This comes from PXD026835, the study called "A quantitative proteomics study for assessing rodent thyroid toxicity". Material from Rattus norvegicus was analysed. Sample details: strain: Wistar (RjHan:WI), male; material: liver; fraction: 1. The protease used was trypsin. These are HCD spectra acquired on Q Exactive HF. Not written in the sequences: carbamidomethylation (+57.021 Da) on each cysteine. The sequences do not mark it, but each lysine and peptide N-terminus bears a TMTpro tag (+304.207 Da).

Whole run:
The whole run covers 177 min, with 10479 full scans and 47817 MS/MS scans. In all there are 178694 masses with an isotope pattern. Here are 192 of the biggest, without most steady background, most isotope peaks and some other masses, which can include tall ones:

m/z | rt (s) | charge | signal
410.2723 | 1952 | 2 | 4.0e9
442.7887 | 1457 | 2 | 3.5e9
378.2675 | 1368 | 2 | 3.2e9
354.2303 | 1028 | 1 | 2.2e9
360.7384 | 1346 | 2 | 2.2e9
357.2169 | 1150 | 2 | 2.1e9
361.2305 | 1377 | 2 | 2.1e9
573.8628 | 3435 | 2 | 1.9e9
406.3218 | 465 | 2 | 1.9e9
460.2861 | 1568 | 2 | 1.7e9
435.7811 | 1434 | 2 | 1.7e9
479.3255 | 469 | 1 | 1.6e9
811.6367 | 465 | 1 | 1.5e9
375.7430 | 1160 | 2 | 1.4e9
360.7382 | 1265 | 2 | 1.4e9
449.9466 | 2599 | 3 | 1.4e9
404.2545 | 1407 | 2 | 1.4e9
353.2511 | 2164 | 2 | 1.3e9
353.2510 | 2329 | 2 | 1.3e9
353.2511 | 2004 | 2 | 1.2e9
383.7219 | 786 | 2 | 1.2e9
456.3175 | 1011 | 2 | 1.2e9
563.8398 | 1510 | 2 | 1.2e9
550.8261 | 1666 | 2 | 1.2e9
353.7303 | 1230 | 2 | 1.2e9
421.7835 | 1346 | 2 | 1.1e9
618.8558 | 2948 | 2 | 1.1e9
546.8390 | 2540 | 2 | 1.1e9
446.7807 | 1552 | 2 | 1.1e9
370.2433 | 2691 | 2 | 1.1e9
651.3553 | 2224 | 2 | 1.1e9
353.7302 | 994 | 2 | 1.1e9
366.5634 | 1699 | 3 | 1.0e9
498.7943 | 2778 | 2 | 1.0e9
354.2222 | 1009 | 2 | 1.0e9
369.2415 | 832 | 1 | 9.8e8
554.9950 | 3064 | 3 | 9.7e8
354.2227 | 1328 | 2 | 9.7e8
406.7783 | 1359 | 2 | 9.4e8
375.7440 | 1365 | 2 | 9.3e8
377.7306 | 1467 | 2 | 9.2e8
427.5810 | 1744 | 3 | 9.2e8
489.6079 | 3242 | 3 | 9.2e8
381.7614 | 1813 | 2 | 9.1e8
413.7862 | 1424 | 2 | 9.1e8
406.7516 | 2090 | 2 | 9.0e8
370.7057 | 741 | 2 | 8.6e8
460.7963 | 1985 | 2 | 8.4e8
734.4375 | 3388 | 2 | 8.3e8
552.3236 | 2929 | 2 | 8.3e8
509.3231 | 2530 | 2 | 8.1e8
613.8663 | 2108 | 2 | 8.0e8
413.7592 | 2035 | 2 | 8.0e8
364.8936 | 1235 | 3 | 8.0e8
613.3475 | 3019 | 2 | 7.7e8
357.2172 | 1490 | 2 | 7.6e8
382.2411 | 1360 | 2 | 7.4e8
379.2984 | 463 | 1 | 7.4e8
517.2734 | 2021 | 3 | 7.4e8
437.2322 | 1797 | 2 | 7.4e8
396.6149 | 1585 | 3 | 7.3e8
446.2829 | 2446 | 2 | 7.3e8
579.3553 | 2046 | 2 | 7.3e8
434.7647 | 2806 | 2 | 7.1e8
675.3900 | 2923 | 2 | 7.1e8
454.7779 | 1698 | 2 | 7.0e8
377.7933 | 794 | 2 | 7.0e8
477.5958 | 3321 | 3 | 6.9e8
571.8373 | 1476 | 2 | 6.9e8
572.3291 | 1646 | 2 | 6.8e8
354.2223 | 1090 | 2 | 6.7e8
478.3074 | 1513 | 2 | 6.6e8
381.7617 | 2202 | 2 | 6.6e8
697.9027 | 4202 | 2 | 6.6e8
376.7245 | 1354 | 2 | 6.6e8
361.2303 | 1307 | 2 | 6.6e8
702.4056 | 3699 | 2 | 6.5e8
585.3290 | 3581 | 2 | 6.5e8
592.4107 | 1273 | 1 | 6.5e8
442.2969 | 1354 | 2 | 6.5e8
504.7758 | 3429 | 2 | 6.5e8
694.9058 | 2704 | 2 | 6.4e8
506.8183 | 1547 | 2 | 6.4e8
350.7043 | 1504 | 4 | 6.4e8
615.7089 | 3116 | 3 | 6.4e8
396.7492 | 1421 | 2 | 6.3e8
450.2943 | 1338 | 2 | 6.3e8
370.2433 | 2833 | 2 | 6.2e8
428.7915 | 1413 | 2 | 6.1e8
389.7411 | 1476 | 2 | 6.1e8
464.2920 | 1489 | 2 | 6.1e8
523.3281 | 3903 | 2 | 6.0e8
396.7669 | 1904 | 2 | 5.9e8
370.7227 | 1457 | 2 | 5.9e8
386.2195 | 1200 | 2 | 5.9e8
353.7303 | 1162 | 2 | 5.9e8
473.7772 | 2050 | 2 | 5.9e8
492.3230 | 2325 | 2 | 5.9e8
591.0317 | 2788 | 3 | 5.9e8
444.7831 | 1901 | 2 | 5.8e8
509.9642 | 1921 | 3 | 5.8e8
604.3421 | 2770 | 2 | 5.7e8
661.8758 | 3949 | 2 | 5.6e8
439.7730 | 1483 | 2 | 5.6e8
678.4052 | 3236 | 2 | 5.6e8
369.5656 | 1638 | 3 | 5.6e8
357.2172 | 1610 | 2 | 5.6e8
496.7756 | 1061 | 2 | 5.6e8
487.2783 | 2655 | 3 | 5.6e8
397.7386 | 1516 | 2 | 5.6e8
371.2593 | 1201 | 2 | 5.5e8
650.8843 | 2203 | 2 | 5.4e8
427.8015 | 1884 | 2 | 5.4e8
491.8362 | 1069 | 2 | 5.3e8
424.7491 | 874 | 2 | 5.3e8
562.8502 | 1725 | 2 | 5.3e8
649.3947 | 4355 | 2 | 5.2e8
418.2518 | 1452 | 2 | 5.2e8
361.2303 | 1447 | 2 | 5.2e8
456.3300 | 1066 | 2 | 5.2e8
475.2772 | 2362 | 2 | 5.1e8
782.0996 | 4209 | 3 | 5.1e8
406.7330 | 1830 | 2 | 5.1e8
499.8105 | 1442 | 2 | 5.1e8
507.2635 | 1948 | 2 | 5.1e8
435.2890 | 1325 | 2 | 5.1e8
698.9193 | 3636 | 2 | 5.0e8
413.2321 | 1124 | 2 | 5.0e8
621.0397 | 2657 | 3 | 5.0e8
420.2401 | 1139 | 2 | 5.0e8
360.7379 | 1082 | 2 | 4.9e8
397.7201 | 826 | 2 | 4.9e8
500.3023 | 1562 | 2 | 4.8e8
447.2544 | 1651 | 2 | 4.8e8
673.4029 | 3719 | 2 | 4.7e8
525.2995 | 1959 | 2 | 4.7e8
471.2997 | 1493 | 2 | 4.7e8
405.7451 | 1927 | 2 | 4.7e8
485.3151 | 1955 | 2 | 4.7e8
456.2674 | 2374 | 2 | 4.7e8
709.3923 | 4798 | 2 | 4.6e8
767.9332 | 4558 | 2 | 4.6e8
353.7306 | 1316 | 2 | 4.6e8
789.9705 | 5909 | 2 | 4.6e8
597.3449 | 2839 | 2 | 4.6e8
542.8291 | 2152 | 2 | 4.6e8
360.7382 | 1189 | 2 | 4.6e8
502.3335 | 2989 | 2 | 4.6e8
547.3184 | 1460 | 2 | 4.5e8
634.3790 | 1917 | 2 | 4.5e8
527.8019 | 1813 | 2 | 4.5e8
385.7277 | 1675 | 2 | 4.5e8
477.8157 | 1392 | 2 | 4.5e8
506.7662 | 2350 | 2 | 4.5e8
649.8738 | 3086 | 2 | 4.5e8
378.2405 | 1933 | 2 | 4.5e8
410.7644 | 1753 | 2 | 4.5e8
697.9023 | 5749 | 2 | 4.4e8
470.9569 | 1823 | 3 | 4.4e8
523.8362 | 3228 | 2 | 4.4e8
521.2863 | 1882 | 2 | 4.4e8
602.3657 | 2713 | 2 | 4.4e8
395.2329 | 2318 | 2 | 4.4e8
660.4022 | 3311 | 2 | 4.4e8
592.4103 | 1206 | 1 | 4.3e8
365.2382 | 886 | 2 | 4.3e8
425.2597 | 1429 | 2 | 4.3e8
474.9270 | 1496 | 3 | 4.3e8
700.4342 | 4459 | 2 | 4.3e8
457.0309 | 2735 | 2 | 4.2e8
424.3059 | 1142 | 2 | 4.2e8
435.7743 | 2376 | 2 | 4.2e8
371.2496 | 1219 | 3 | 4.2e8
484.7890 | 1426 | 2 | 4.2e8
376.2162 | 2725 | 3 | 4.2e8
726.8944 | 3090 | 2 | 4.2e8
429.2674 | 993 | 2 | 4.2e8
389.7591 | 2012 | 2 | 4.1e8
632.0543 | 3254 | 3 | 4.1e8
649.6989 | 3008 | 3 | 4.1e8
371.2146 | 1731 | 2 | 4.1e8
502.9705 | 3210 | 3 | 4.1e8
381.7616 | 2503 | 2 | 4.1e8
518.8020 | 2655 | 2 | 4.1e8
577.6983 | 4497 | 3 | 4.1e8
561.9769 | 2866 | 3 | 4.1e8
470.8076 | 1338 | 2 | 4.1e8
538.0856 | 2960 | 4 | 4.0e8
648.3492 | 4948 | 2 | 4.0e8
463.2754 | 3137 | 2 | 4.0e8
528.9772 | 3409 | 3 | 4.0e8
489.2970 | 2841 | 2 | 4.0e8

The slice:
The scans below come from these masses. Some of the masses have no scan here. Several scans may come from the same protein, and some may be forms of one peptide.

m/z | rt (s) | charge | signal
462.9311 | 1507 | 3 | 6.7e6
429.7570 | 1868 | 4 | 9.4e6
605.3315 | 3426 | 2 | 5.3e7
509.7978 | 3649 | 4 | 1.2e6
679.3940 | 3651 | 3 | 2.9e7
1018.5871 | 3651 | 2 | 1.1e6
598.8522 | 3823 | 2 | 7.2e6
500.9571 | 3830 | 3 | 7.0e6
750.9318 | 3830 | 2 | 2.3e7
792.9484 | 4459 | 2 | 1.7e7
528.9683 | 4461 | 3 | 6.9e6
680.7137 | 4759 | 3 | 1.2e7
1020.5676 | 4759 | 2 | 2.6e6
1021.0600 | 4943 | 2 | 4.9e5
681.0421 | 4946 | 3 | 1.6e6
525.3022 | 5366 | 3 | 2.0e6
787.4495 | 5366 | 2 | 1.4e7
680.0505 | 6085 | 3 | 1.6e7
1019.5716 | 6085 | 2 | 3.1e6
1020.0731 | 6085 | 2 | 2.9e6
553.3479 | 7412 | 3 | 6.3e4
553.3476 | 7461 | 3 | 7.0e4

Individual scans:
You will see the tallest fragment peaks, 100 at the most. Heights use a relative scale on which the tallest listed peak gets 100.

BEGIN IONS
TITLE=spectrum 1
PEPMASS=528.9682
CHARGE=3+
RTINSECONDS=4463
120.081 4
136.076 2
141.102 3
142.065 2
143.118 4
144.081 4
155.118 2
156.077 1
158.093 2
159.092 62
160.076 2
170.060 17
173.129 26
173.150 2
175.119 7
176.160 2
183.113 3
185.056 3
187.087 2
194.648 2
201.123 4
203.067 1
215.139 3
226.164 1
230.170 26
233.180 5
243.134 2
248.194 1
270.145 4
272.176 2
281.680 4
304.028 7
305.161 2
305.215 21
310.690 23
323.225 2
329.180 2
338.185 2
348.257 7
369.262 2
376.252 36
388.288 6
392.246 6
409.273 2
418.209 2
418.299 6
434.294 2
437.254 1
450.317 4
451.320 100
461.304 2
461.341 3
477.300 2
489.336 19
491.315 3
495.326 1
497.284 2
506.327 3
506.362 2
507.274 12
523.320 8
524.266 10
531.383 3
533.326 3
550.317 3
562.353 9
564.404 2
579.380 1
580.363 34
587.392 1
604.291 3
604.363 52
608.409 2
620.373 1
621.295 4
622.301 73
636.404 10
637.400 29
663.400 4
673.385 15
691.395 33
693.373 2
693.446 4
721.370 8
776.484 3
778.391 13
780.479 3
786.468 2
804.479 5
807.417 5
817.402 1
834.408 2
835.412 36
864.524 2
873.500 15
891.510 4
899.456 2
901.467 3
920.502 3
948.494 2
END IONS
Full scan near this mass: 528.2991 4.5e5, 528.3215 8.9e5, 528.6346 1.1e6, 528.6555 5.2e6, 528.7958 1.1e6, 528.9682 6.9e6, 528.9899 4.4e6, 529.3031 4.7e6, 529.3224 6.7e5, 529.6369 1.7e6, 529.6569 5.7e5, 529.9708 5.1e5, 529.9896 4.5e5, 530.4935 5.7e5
Peptide call: SDDVGGLWK
How sure: 99%
Ions assigned: 159.092 imm(W), 226.164 y1 2+, 305.215 cleaved tag, 310.690 y2-NH3 2+, 392.246 b1, 434.294 y1-NH3, 451.320 y1, 507.274 b2, 604.291 b3-H2O, 620.373 y2-NH3, 622.301 b3, 637.400 y2, 693.373 a4, 721.370 b4, 778.391 b5, 807.417 a6, 817.402 b6-H2O, 835.412 b6, 864.524 y5, 920.502 a7, 948.494 b7

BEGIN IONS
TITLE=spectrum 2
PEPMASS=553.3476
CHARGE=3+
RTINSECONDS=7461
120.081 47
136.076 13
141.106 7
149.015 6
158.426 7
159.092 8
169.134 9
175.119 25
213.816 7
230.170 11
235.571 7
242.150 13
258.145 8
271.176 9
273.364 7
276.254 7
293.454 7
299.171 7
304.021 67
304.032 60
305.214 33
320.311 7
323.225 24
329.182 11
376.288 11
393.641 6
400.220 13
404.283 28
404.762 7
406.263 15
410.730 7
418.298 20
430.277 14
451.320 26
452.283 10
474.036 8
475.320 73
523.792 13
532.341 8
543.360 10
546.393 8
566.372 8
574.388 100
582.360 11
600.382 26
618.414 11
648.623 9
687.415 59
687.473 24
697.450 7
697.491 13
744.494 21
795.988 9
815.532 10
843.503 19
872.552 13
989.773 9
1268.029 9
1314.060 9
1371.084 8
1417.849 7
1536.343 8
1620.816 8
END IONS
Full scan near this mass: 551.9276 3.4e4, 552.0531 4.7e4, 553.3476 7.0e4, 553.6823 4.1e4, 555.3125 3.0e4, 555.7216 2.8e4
Peptide call: VAVIGAGVSGLAAIR
How sure: 98%
Ions assigned: 175.119 y1, 242.150 IGA internal, 258.145 SGL internal, 271.176 y2-NH3, 299.171 IGAG internal, 305.214 cleaved tag, 329.182 SGLA internal, 376.288 a1, 404.283 b1, 430.277 y4, 475.320 b2, 543.360 y5, 546.393 a3, 574.388 b3, 600.382 y6, 687.415 y7, 687.473 b4, 744.494 b5, 815.532 b6, 843.503 y9, 872.552 b7

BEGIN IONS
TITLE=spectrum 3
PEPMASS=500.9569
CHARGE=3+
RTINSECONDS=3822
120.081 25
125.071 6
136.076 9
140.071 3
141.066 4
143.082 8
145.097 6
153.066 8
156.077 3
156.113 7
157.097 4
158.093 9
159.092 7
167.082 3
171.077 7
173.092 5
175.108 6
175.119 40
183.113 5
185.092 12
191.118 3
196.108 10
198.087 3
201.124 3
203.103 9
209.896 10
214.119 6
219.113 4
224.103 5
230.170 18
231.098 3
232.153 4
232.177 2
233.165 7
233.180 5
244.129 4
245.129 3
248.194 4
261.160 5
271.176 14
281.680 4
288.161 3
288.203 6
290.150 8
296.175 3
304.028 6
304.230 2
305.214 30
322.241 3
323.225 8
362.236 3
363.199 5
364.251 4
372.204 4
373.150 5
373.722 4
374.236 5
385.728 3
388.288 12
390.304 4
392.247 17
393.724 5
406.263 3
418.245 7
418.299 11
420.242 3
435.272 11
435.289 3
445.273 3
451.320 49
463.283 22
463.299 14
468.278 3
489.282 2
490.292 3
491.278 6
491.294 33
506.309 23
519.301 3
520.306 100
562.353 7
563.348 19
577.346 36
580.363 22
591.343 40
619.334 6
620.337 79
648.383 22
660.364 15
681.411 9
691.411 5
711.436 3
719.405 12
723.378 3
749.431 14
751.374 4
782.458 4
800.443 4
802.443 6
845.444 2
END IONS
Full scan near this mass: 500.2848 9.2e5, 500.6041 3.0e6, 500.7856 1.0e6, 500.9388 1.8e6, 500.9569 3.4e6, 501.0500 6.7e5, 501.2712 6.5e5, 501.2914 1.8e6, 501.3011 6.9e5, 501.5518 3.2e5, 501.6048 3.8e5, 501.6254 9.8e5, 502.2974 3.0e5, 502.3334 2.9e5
Peptide call: WEVTTEK
How sure: 99%
Ions assigned: 159.092 imm(W), 281.680 y2-H2O 2+, 305.214 cleaved tag, 451.320 y1, 463.299 a1, 491.294 b1, 562.353 y2-H2O, 580.363 y2, 620.337 b2, 681.411 y3, 691.411 a3, 719.405 b3, 782.458 y4, 802.443 b4-H2O
Likely also present: SAGACTAAAFLR (3+, m/z 500.60): 175.119 y1, 288.203 y2, 435.272 y3, 463.283 b2, 506.309 y4, 520.306 b3, 577.346 y5, 591.343 b4, 648.383 y6, 749.431 y7, 751.374 b5

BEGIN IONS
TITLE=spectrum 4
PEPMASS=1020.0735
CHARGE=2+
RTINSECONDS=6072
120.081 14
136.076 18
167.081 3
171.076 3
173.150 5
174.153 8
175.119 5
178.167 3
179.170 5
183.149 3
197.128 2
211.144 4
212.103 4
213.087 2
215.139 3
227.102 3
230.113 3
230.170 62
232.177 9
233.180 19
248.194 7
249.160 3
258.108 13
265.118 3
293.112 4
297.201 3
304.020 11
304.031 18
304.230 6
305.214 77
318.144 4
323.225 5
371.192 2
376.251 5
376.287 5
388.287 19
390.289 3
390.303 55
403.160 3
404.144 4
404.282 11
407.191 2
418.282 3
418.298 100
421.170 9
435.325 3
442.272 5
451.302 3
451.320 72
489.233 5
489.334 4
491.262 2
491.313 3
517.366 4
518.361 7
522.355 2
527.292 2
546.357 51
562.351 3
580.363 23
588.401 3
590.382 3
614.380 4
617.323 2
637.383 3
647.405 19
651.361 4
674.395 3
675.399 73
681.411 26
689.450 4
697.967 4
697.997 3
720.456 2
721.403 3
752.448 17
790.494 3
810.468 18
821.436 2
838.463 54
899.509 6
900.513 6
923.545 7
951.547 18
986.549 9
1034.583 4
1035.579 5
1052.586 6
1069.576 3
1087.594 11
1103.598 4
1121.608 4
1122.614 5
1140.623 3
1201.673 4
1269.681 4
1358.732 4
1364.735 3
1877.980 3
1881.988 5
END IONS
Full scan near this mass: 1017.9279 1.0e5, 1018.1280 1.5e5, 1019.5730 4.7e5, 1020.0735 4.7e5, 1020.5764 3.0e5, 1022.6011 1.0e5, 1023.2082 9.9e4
Peptide call: LQEYITSFATEK with an M+1 precursor
How sure: 99%
Ions assigned: 120.081 imm(F), 136.076 imm(Y), 197.128 IT-H2O internal, 215.139 IT internal, 230.113 QE-CO internal, 258.108 QE internal, 265.118 EY-CO internal, 293.112 EY internal, 305.214 cleaved tag, 390.303 a1, 403.160 QEY-H2O internal, 407.191 TSFA internal, 418.298 b1, 421.170 QEY internal, 451.320 y1, 518.361 a2, 546.357 b2, 562.351 y2-H2O, 580.363 y2, 647.405 a3, 675.399 b3, 681.411 y3, 752.448 y4, 810.468 a4, 821.436 b4-NH3, 838.463 b4, 899.509 y5, 900.513 y5 iso1, 951.547 b5, 986.549 y6, 1034.583 b6-H2O, 1035.579 b6-H2O iso1, 1052.586 b6, 1069.576 y7-H2O, 1087.594 y7, 1121.608 b7-H2O, 1122.614 b7-H2O iso1

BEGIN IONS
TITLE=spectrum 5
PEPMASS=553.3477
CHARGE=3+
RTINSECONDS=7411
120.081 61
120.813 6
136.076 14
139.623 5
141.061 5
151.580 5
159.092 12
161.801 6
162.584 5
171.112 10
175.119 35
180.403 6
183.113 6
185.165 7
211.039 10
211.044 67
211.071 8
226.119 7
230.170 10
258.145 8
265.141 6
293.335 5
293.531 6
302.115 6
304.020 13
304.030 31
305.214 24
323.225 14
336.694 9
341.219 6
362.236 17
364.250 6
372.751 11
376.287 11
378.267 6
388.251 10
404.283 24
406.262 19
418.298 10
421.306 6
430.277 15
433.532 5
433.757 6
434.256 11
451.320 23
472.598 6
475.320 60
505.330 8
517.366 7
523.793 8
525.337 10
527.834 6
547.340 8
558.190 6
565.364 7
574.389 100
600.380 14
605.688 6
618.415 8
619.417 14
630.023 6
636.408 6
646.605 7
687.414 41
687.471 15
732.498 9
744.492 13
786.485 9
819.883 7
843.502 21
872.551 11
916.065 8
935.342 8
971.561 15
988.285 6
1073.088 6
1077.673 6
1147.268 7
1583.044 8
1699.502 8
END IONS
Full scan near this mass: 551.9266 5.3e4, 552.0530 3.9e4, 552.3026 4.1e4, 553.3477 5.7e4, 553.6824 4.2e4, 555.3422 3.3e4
Same precursor as scan 2. Recurring here: scan 2's b4, b5, b7, y1, y4, y6, y7 and y9.
Peptide call: VAVIGAGVSGLAAIR
How sure: 98%
Ions assigned: 175.119 y1, 258.145 SGL internal, 305.214 cleaved tag, 341.219 AVIG internal, 376.287 a1, 404.283 b1, 430.277 y4, 475.320 b2, 547.340 precursor-H2O 3+, 574.389 b3, 600.380 y6, 687.414 y7, 687.471 b4, 744.492 b5, 786.485 y8, 843.502 y9, 872.551 b7, 971.561 y11

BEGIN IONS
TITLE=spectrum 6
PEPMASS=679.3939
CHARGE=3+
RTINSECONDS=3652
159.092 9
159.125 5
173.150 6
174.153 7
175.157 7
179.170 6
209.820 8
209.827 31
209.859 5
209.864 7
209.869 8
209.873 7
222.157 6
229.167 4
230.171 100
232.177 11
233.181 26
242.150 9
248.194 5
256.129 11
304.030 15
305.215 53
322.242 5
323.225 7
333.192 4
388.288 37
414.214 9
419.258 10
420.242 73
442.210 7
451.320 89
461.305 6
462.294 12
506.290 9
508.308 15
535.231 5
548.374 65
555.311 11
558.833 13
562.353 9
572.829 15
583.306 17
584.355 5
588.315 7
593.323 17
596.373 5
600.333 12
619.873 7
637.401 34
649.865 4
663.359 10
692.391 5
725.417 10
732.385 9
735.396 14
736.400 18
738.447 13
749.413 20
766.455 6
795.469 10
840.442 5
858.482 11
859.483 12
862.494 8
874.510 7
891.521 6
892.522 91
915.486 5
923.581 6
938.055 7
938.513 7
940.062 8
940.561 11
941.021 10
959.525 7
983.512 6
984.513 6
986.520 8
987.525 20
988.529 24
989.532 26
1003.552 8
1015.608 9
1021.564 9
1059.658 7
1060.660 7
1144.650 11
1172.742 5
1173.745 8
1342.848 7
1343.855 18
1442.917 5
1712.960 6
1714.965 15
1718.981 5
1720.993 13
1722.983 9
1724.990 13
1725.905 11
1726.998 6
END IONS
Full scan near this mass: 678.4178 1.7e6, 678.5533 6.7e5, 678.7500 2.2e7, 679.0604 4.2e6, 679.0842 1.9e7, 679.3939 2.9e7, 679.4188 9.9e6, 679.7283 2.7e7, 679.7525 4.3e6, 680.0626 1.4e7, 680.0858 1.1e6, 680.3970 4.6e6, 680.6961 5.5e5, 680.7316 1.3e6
Peptide call: DYKEPGTWK
How sure: 99%
Ions assigned: 159.092 imm(W), 256.129 PGT internal, 305.215 cleaved tag, 420.242 b1, 442.210 PGTW internal, 451.320 y1, 508.308 b3 2+, 555.311 a2, 572.829 b4 2+, 583.306 b2, 637.401 y2, 649.865 b6 2+, 725.417 YKE internal, 738.447 y3, 795.469 y4, 874.510 y5-H2O, 892.522 y5, 1003.552 y6-H2O, 1015.608 b3, 1021.564 y6, 1144.650 b4
Likely also present: NSSVGLIQLNRPK (3+, m/z 678.75): 506.290 b2, 548.374 y2, 593.323 b3, 692.391 b4, 749.413 b5, 862.494 b6, 1059.658 y6, 1172.742 y7, 1342.848 y9

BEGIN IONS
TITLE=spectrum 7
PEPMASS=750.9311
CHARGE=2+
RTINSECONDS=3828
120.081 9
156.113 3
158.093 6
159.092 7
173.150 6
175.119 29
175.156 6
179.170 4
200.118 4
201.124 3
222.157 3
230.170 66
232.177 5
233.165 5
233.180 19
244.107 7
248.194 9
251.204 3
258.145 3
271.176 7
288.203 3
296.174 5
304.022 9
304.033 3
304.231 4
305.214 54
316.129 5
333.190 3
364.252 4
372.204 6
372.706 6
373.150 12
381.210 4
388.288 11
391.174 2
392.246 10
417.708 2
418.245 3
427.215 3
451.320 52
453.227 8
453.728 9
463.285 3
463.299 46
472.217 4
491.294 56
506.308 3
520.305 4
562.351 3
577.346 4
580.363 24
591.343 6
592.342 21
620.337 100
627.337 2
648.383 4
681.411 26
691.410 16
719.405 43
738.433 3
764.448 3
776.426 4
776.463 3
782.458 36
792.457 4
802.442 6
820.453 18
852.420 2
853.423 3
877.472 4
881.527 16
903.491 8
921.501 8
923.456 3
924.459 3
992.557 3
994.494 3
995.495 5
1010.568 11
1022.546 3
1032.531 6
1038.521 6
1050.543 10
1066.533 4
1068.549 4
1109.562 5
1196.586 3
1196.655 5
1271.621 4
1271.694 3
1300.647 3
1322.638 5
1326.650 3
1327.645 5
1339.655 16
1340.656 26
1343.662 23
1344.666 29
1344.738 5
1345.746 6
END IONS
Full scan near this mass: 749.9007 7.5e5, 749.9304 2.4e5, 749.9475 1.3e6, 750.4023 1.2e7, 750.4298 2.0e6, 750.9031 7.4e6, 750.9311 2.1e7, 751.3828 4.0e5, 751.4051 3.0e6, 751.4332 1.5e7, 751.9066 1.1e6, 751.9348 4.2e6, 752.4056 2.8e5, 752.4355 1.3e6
The same neutral mass as scan 3, at another charge and at about the same time. The peaks in common include that scan's b1, b2, b3, y1, y2, y3 and y4.
Peptide call: WEVTTEK
How sure: 99%
Ions assigned: 159.092 imm(W), 201.124 VT internal, 305.214 cleaved tag, 451.320 y1, 463.299 a1, 491.294 b1, 562.351 y2-H2O, 580.363 y2, 592.342 a2, 620.337 b2, 681.411 y3, 691.410 a3, 719.405 b3, 764.448 y4-H2O, 782.458 y4, 792.457 a4, 802.442 b4-H2O, 820.453 b4, 881.527 y5, 903.491 b5-H2O, 921.501 b5, 992.557 y6-H2O, 1010.568 y6, 1022.546 a6, 1032.531 b6-H2O, 1050.543 b6
Likely also present: SAGACTAAAFLR (2+, m/z 750.40): 175.119 y1, 288.203 y2, 463.285 b2, 506.308 y4, 520.305 b3, 577.346 y5, 591.343 b4, 648.383 y6, 852.420 b6, 923.456 b7, 994.494 b8

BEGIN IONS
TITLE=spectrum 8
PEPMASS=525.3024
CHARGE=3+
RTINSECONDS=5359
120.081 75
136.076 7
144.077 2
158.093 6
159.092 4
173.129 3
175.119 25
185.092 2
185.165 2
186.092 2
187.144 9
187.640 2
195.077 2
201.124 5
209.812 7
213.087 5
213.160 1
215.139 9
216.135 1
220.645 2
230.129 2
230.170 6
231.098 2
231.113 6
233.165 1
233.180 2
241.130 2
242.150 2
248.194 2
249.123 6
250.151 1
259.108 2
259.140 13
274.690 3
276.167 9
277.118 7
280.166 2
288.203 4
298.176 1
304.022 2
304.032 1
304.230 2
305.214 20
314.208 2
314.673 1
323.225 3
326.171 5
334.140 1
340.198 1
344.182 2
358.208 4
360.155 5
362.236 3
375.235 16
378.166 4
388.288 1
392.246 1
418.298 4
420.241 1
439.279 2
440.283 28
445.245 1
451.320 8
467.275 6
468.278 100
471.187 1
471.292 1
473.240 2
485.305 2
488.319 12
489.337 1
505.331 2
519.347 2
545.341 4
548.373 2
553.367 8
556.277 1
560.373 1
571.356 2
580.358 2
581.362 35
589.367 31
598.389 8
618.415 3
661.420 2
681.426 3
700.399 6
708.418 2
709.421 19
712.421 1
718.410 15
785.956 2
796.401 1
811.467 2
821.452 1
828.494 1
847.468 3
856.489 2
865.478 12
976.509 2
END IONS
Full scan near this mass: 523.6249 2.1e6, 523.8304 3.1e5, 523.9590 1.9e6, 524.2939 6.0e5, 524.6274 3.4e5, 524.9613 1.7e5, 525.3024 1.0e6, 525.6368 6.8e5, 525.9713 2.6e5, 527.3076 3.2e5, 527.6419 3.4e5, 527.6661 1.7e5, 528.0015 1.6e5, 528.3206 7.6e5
Peptide call: YIQFETLVTR
How sure: 99%
Ions assigned: 120.081 imm(F), 136.076 imm(Y), 158.093 y1-NH3, 173.129 VT-CO internal, 175.119 y1, 185.165 LV-CO internal, 187.144 TL-CO internal, 201.124 VT internal, 213.087 ET-H2O internal, 213.160 LV internal, 215.139 TL internal, 231.098 ET internal, 242.150 IQ internal, 249.123 FE-CO internal, 259.108 FE-H2O internal, 259.140 y2-NH3, 276.167 y2, 277.118 FE internal, 305.214 cleaved tag, 314.208 TLV internal, 326.171 ETL-H2O internal, 344.182 ETL internal, 358.208 y3-NH3, 360.155 FET-H2O internal, 375.235 y3, 378.166 FET internal, 440.283 a1, 468.278 b1, 471.292 y4-NH3, 488.319 y4, 553.367 a2, 571.356 y5-H2O, 581.362 b2, 589.367 y5, 681.426 a3, 700.399 y6-H2O, 709.421 b3, 718.410 y6, 828.494 a4, 847.468 y7-H2O, 856.489 b4, 865.478 y7, 976.509 y8-NH3

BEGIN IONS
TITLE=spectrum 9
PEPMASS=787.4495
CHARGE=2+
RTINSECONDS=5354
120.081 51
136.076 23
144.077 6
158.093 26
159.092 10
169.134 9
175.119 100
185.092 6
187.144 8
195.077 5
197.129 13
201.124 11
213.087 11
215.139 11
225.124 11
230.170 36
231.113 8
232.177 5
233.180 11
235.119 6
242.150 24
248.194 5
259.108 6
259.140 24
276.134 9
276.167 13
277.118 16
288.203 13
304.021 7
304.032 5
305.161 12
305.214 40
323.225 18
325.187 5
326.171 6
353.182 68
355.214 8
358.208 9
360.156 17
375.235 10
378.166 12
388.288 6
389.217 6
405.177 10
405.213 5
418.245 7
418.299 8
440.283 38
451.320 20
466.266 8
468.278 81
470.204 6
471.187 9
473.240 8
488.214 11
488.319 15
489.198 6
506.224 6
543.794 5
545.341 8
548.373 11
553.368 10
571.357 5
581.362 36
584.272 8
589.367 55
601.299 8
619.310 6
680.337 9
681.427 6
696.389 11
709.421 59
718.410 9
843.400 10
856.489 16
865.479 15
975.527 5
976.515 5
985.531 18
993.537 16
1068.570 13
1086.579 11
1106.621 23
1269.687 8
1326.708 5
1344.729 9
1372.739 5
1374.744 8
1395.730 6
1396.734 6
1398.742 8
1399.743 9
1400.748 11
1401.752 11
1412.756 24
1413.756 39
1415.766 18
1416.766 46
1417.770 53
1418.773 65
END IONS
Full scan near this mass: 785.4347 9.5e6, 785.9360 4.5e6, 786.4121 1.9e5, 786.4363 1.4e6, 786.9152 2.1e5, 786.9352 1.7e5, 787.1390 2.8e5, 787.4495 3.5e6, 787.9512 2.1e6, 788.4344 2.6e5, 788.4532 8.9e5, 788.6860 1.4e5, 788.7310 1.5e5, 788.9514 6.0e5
The same neutral mass as scan 8, in a different charge state and at about the same time. Shared peaks include that scan's b4, y1, y2, y3, y4, y5, y6 and y7.
Peptide call: YIQFETLVTR
How sure: 99%
Ions assigned: 120.081 imm(F), 136.076 imm(Y), 158.093 y1-NH3, 175.119 y1, 187.144 TL-CO internal, 197.129 TL-H2O internal, 201.124 VT internal, 215.139 TL internal, 242.150 IQ internal, 259.108 FE-H2O internal, 259.140 y2-NH3, 276.134 QF internal, 276.167 y2, 277.118 FE internal, 305.214 cleaved tag, 358.208 y3-NH3, 360.156 FET-H2O internal, 375.235 y3, 378.166 FET internal, 389.217 IQF internal, 405.177 QFE internal, 440.283 a1, 468.278 b1, 488.319 y4, 506.224 QFET internal, 553.368 a2, 571.357 y5-H2O, 581.362 b2, 589.367 y5, 681.427 a3, 709.421 b3, 718.410 y6, 856.489 b4, 865.479 y7, 975.527 y8-H2O, 976.515 y8-NH3, 985.531 b5, 993.537 y8, 1068.570 b6-H2O, 1086.579 b6, 1106.621 y9

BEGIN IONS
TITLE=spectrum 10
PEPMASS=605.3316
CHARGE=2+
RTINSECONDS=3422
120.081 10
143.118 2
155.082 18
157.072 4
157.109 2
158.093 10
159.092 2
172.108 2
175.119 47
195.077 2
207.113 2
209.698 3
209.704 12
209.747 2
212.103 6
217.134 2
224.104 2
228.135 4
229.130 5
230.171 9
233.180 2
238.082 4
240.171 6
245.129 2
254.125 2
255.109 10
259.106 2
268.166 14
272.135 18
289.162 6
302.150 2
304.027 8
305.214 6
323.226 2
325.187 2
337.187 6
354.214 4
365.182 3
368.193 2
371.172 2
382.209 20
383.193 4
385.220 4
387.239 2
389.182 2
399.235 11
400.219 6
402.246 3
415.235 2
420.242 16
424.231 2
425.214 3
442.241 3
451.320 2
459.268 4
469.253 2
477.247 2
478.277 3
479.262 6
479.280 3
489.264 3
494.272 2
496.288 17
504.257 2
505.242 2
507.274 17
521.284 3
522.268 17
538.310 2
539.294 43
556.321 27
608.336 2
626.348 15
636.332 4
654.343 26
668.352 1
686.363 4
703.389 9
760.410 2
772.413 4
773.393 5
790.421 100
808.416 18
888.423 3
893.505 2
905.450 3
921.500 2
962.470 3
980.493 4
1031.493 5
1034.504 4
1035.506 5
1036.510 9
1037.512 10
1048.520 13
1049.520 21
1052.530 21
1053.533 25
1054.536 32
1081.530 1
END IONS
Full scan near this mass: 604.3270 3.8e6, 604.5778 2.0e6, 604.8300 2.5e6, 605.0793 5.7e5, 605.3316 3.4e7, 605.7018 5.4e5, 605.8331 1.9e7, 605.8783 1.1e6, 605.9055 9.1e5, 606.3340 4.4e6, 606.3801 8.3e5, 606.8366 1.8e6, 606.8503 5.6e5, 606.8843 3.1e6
Peptide call: DSFPGLNR
How sure: 99%
Ions assigned: 120.081 imm(F), 155.082 PG internal, 157.109 y1-H2O, 158.093 y1-NH3, 175.119 y1, 217.134 FP-CO internal, 228.135 LN internal, 245.129 FP internal, 268.166 PGL internal, 272.135 y2-NH3, 289.162 y2, 302.150 FPG internal, 305.214 cleaved tag, 382.209 PGLN internal, 385.220 y3-NH3, 389.182 SFPG internal, 402.246 y3, 415.235 FPGL internal, 420.242 b1, 442.241 y4-NH3, 459.268 y4, 479.280 a2, 489.264 b2-H2O, 507.274 b2, 539.294 y5-NH3, 556.321 y5, 626.348 a3, 636.332 b3-H2O, 654.343 b3, 686.363 y6-NH3, 703.389 y6, 772.413 y7-H2O, 773.393 y7-NH3, 790.421 y7, 808.416 b5, 893.505 a6, 921.500 b6

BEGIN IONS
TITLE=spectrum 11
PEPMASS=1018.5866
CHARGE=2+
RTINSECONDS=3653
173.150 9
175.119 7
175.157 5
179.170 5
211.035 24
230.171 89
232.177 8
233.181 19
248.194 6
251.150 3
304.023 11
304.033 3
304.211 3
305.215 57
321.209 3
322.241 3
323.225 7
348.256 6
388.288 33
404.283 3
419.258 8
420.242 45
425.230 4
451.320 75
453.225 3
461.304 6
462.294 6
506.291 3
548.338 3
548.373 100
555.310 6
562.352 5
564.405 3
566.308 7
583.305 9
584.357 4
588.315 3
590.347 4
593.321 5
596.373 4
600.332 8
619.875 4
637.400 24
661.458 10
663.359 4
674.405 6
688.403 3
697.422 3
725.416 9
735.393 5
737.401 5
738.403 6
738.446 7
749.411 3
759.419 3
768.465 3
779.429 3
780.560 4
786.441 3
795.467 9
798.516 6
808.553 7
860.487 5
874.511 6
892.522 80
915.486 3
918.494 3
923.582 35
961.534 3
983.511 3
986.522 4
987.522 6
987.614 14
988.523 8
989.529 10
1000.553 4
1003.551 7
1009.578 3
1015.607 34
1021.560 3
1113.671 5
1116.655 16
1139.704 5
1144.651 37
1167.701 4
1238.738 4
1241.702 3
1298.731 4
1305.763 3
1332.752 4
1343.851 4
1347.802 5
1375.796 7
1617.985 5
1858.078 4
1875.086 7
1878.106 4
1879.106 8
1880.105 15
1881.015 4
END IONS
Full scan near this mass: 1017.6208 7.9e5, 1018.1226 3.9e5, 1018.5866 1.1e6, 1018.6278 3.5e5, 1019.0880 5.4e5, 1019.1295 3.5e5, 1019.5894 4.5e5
Same neutral mass as scan 6, in a different charge state and at about the same time. Shared peaks include that scan's b3, b4, y1, y2, y3, y4, y5 and y6.
Peptide call: DYKEPGTWK
How sure: 99%
Ions assigned: 305.215 cleaved tag, 420.242 b1, 451.320 y1, 555.310 a2, 583.305 b2, 637.400 y2, 725.416 YKE internal, 738.446 y3, 795.467 y4, 874.511 y5-H2O, 892.522 y5, 987.614 a3, 1003.551 y6-H2O, 1009.578 precursor-H2O 2+, 1015.607 b3, 1021.560 y6, 1116.655 a4, 1144.651 b4, 1241.702 b5, 1298.731 b6

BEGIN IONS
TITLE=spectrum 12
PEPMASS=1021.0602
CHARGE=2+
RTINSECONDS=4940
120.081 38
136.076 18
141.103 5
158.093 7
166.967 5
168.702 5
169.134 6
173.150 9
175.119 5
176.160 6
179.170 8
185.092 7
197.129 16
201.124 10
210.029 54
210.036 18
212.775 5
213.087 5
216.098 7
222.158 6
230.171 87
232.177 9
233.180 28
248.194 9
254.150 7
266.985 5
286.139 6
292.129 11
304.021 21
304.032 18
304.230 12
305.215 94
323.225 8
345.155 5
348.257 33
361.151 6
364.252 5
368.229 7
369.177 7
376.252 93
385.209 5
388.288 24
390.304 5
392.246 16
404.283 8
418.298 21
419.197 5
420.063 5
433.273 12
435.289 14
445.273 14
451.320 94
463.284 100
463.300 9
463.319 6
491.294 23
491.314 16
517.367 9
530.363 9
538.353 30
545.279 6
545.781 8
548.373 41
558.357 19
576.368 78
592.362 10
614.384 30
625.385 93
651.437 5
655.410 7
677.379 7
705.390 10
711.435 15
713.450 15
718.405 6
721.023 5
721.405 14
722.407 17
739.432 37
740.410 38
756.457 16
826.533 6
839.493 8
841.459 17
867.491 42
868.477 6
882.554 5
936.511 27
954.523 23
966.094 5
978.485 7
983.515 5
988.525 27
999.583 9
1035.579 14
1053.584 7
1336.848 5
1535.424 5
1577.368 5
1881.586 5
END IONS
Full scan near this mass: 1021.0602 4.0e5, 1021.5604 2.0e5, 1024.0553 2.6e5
Peptide call: ASIYQSVFTN[+0.9840]SSK
How sure: 99%
Ions assigned: 120.081 imm(F), 136.076 imm(Y), 201.124 SI internal, 216.098 QS internal, 292.129 YQ internal, 305.215 cleaved tag, 348.257 a1, 376.252 b1, 435.289 a2, 445.273 b2-H2O, 451.320 y1, 463.284 b2, 538.353 y2, 548.373 a3, 558.357 b3-H2O, 576.368 b3, 625.385 y3, 711.435 a4, 722.407 y4-H2O, 739.432 b4, 740.410 y4, 839.493 a5, 841.459 y5, 867.491 b5, 936.511 b6-H2O, 954.523 b6, 988.525 y6, 1035.579 b7-H2O, 1053.584 b7

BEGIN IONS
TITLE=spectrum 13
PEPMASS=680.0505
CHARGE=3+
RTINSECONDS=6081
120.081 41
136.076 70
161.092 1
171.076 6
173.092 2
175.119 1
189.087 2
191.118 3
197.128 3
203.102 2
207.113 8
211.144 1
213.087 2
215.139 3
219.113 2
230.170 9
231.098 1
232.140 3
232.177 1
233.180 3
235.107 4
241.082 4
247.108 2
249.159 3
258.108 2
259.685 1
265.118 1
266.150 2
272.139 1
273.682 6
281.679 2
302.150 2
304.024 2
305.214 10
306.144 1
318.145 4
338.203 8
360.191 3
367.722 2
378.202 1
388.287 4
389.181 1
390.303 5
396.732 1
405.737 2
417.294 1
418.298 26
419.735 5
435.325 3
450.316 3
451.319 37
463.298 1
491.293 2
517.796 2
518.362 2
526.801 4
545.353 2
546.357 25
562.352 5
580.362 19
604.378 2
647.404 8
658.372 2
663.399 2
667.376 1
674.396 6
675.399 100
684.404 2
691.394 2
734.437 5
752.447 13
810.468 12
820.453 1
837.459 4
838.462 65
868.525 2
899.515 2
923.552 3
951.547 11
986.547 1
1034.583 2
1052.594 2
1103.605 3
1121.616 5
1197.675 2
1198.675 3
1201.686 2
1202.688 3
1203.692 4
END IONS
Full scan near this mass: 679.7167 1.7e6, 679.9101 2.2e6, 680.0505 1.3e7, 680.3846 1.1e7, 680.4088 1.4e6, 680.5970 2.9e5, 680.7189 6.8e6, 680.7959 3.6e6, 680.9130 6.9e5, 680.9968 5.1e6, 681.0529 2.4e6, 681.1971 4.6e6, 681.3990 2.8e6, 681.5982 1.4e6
Peptide call: LQEYITSFATEK
How sure: 99%
Ions assigned: 120.081 imm(F), 136.076 imm(Y), 161.092 TS-CO internal, 171.076 TS-H2O internal, 173.092 AT internal, 189.087 TS internal, 191.118 FA-CO internal, 197.128 IT-H2O internal, 203.102 TE-CO internal, 207.113 SF-CO internal, 213.087 TE-H2O internal, 215.139 IT internal, 219.113 FA internal, 231.098 TE internal, 235.107 SF internal, 258.108 QE internal, 281.679 y2-H2O 2+, 305.214 cleaved tag, 306.144 SFA internal, 360.191 YIT-H2O internal, 367.722 y4-H2O 2+, 378.202 YIT internal, 390.303 a1, 418.298 b1, 451.319 y1, 518.362 a2, 546.357 b2, 562.352 y2-H2O, 580.362 y2, 647.404 a3, 658.372 b3-NH3, 663.399 y3-H2O, 675.399 b3, 734.437 y4-H2O, 752.447 y4, 810.468 a4, 820.453 b4-H2O, 838.462 b4, 899.515 y5, 923.552 a5, 951.547 b5, 986.547 y6, 1034.583 b6-H2O, 1052.594 b6, 1121.616 b7-H2O

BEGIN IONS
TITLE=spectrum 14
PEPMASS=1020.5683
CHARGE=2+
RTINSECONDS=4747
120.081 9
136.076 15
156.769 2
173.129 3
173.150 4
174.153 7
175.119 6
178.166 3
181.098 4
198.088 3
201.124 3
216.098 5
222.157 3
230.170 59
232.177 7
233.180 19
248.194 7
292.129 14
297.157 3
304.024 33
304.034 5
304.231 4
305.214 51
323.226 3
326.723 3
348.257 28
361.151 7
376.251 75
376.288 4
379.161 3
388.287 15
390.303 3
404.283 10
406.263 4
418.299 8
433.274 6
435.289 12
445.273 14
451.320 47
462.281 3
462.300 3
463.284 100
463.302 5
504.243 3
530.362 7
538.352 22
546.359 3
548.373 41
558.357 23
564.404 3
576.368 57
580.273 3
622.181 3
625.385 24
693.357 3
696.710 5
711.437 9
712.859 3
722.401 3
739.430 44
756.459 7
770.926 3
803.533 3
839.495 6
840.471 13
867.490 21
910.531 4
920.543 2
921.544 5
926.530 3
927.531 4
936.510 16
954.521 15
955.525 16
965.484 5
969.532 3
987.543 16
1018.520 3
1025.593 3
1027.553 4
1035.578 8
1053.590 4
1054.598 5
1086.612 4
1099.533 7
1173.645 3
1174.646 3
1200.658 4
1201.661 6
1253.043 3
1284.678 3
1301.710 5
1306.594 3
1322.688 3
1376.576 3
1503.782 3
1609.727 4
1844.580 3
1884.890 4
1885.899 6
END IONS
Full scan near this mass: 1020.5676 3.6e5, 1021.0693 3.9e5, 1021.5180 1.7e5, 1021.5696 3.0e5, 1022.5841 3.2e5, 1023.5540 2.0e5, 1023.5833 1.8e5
Against scan 12, this peptide measures about 0.98 Da lighter. Shared peaks include that scan's b3, b4, b5, b6, b7, y1, y2 and y3. Moved by the same mass: scan 12's y5 to 840.471, y6 to 987.543.
Peptide call: ASIYQSVFTNSSK
How sure: 99%
Ions assigned: 120.081 imm(F), 136.076 imm(Y), 173.129 SI-CO internal, 198.088 QS-H2O internal, 201.124 SI internal, 216.098 QS internal, 292.129 YQ internal, 305.214 cleaved tag, 348.257 a1, 361.151 YQS-H2O internal, 376.251 b1, 379.161 YQS internal, 435.289 a2, 445.273 b2-H2O, 451.320 y1, 463.284 b2, 538.352 y2, 548.373 a3, 558.357 b3-H2O, 576.368 b3, 625.385 y3, 711.437 a4, 722.401 y4-NH3, 739.430 b4, 839.495 a5, 840.471 y5, 867.490 b5, 926.530 a6, 927.531 a6 iso1, 936.510 b6-H2O, 954.521 b6, 955.525 b6 iso1, 969.532 y6-H2O, 987.543 y6, 1025.593 a7, 1035.578 b7-H2O, 1053.590 b7, 1054.598 b7 iso1, 1086.612 y7, 1173.645 y8, 1174.646 y8 iso1, 1200.658 b8, 1284.678 b9-NH3, 1301.710 b9

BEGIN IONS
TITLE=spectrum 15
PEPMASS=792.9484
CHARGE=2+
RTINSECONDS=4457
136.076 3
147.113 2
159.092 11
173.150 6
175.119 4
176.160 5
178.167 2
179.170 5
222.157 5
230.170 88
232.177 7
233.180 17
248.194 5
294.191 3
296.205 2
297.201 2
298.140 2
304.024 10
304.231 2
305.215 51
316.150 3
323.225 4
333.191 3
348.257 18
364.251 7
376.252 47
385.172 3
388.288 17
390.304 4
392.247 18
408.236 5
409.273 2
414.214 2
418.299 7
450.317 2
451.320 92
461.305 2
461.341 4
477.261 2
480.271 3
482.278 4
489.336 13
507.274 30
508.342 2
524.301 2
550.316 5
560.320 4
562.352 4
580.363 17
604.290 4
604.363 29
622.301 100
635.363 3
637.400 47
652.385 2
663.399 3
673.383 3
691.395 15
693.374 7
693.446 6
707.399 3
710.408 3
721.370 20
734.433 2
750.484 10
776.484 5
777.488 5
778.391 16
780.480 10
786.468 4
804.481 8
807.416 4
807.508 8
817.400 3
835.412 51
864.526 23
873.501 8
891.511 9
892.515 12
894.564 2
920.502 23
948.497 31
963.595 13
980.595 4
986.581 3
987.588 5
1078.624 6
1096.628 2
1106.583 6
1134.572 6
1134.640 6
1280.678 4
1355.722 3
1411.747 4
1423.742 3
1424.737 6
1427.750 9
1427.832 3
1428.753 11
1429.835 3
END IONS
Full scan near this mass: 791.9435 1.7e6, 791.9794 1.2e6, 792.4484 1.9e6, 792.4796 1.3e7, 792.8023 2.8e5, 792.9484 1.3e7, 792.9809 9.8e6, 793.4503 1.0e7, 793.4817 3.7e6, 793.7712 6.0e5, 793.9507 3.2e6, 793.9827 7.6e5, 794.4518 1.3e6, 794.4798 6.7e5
The same neutral mass as scan 1, in a different charge state and at about the same time. Shared peaks include scan 1's b3, b4, b5, b6, b7, y1, y2 and y5.
Peptide call: SDDVGGLWK
How sure: 99%
Ions assigned: 159.092 imm(W), 305.215 cleaved tag, 364.251 a1, 392.247 b1, 414.214 GGLW internal, 451.320 y1, 507.274 b2, 604.290 b3-H2O, 622.301 b3, 637.400 y2, 693.374 a4, 721.370 b4, 750.484 y3, 778.391 b5, 807.416 a6, 807.508 y4, 817.400 b6-H2O, 835.412 b6, 864.526 y5, 920.502 a7, 948.497 b7, 963.595 y6, 1078.624 y7, 1106.583 a8, 1134.572 b8
Likely also present: AIDSLSIEK (2+, m/z 792.48): 489.336 b2, 580.363 y2, 604.363 b3, 691.395 b4, 693.446 y3, 780.480 y4, 804.481 b5, 891.511 b6, 980.595 y6

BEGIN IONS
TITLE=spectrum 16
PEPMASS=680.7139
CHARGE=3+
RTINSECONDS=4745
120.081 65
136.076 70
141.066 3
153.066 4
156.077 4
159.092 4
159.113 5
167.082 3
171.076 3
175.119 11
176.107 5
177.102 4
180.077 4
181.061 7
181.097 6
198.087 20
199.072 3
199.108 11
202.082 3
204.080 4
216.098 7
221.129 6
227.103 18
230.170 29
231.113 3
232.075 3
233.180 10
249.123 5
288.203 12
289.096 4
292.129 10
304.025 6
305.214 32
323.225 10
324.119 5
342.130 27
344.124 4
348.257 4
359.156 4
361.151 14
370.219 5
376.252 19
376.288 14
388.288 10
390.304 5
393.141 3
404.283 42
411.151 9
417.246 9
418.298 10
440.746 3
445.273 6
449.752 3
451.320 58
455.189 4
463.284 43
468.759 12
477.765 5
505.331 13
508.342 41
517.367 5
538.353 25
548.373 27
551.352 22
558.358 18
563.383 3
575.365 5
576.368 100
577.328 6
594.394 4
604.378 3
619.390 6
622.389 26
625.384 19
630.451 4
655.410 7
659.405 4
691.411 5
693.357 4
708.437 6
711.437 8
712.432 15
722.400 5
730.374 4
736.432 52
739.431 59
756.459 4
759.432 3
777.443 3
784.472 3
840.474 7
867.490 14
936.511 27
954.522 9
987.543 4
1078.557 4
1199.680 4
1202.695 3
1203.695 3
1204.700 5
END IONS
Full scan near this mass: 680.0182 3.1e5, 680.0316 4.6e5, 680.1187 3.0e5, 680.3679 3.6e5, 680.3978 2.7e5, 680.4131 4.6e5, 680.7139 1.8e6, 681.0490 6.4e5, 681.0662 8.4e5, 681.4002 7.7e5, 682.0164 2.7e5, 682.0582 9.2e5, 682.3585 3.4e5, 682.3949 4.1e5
Same neutral mass as scan 14, at another charge and at about the same time. The peaks in common include scan 14's b4, b5, b6, y1, y2, y3, y5 and y6.
Peptide call: ASIYQSVFTNSSK
How sure: 99%
Ions assigned: 120.081 imm(F), 136.076 imm(Y), 198.087 QS-H2O internal, 202.082 NS internal, 216.098 QS internal, 221.129 FT-CO internal, 231.113 FT-H2O internal, 249.123 FT internal, 292.129 YQ internal, 305.214 cleaved tag, 348.257 a1, 370.219 y4 2+, 376.252 b1, 445.273 b2-H2O, 451.320 y1, 463.284 b2, 538.353 y2, 548.373 a3, 558.358 b3-H2O, 576.368 b3, 625.384 y3, 711.437 a4, 722.400 y4-NH3, 739.431 b4, 840.474 y5, 867.490 b5, 936.511 b6-H2O, 954.522 b6, 987.543 y6

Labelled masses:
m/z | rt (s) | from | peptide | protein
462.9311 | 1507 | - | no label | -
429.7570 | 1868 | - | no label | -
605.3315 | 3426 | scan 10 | DSFPGLNR | Fmo3
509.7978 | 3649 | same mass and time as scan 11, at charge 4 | DYKEPGTWK | Fmo3
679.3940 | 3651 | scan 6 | DYKEPGTWK | Fmo3
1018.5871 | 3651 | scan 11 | DYKEPGTWK | Fmo3
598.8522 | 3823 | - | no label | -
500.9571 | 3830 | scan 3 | WEVTTEK | Fmo3
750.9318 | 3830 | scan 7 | WEVTTEK | Fmo3
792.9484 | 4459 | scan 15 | SDDVGGLWK | Fmo3
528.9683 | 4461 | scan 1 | SDDVGGLWK | Fmo3
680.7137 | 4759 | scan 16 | ASIYQSVFTNSSK | Fmo3
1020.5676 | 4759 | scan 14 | ASIYQSVFTNSSK | Fmo3
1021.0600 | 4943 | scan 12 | ASIYQSVFTN[+0.9840]SSK | Fmo3
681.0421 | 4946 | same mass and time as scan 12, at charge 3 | ASIYQSVFTN[+0.9840]SSK | Fmo3
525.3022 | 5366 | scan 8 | YIQFETLVTR | Fmo3
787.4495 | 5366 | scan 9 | YIQFETLVTR | Fmo3
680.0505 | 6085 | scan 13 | LQEYITSFATEK | Fmo3
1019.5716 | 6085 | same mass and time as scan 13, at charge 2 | LQEYITSFATEK | Fmo3
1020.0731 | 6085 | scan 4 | LQEYITSFATEK with an M+1 precursor | Fmo3
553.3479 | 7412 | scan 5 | VAVIGAGVSGLAAIR | Fmo3
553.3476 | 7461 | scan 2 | VAVIGAGVSGLAAIR | Fmo3

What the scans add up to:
- Scans 1, 2, 3, 4, 5, 6, 7, 8, 9, 10, 11, 12, 13, 14, 15 and 16: 8 peptides of Flavin-containing monooxygenase 3 (Fmo3, Q9EQ76). These scans cover residues 5-19, 34-42, 52-64, 87-98, 103-112, 125-131, 158-165 and 175-183 of its 531 residues.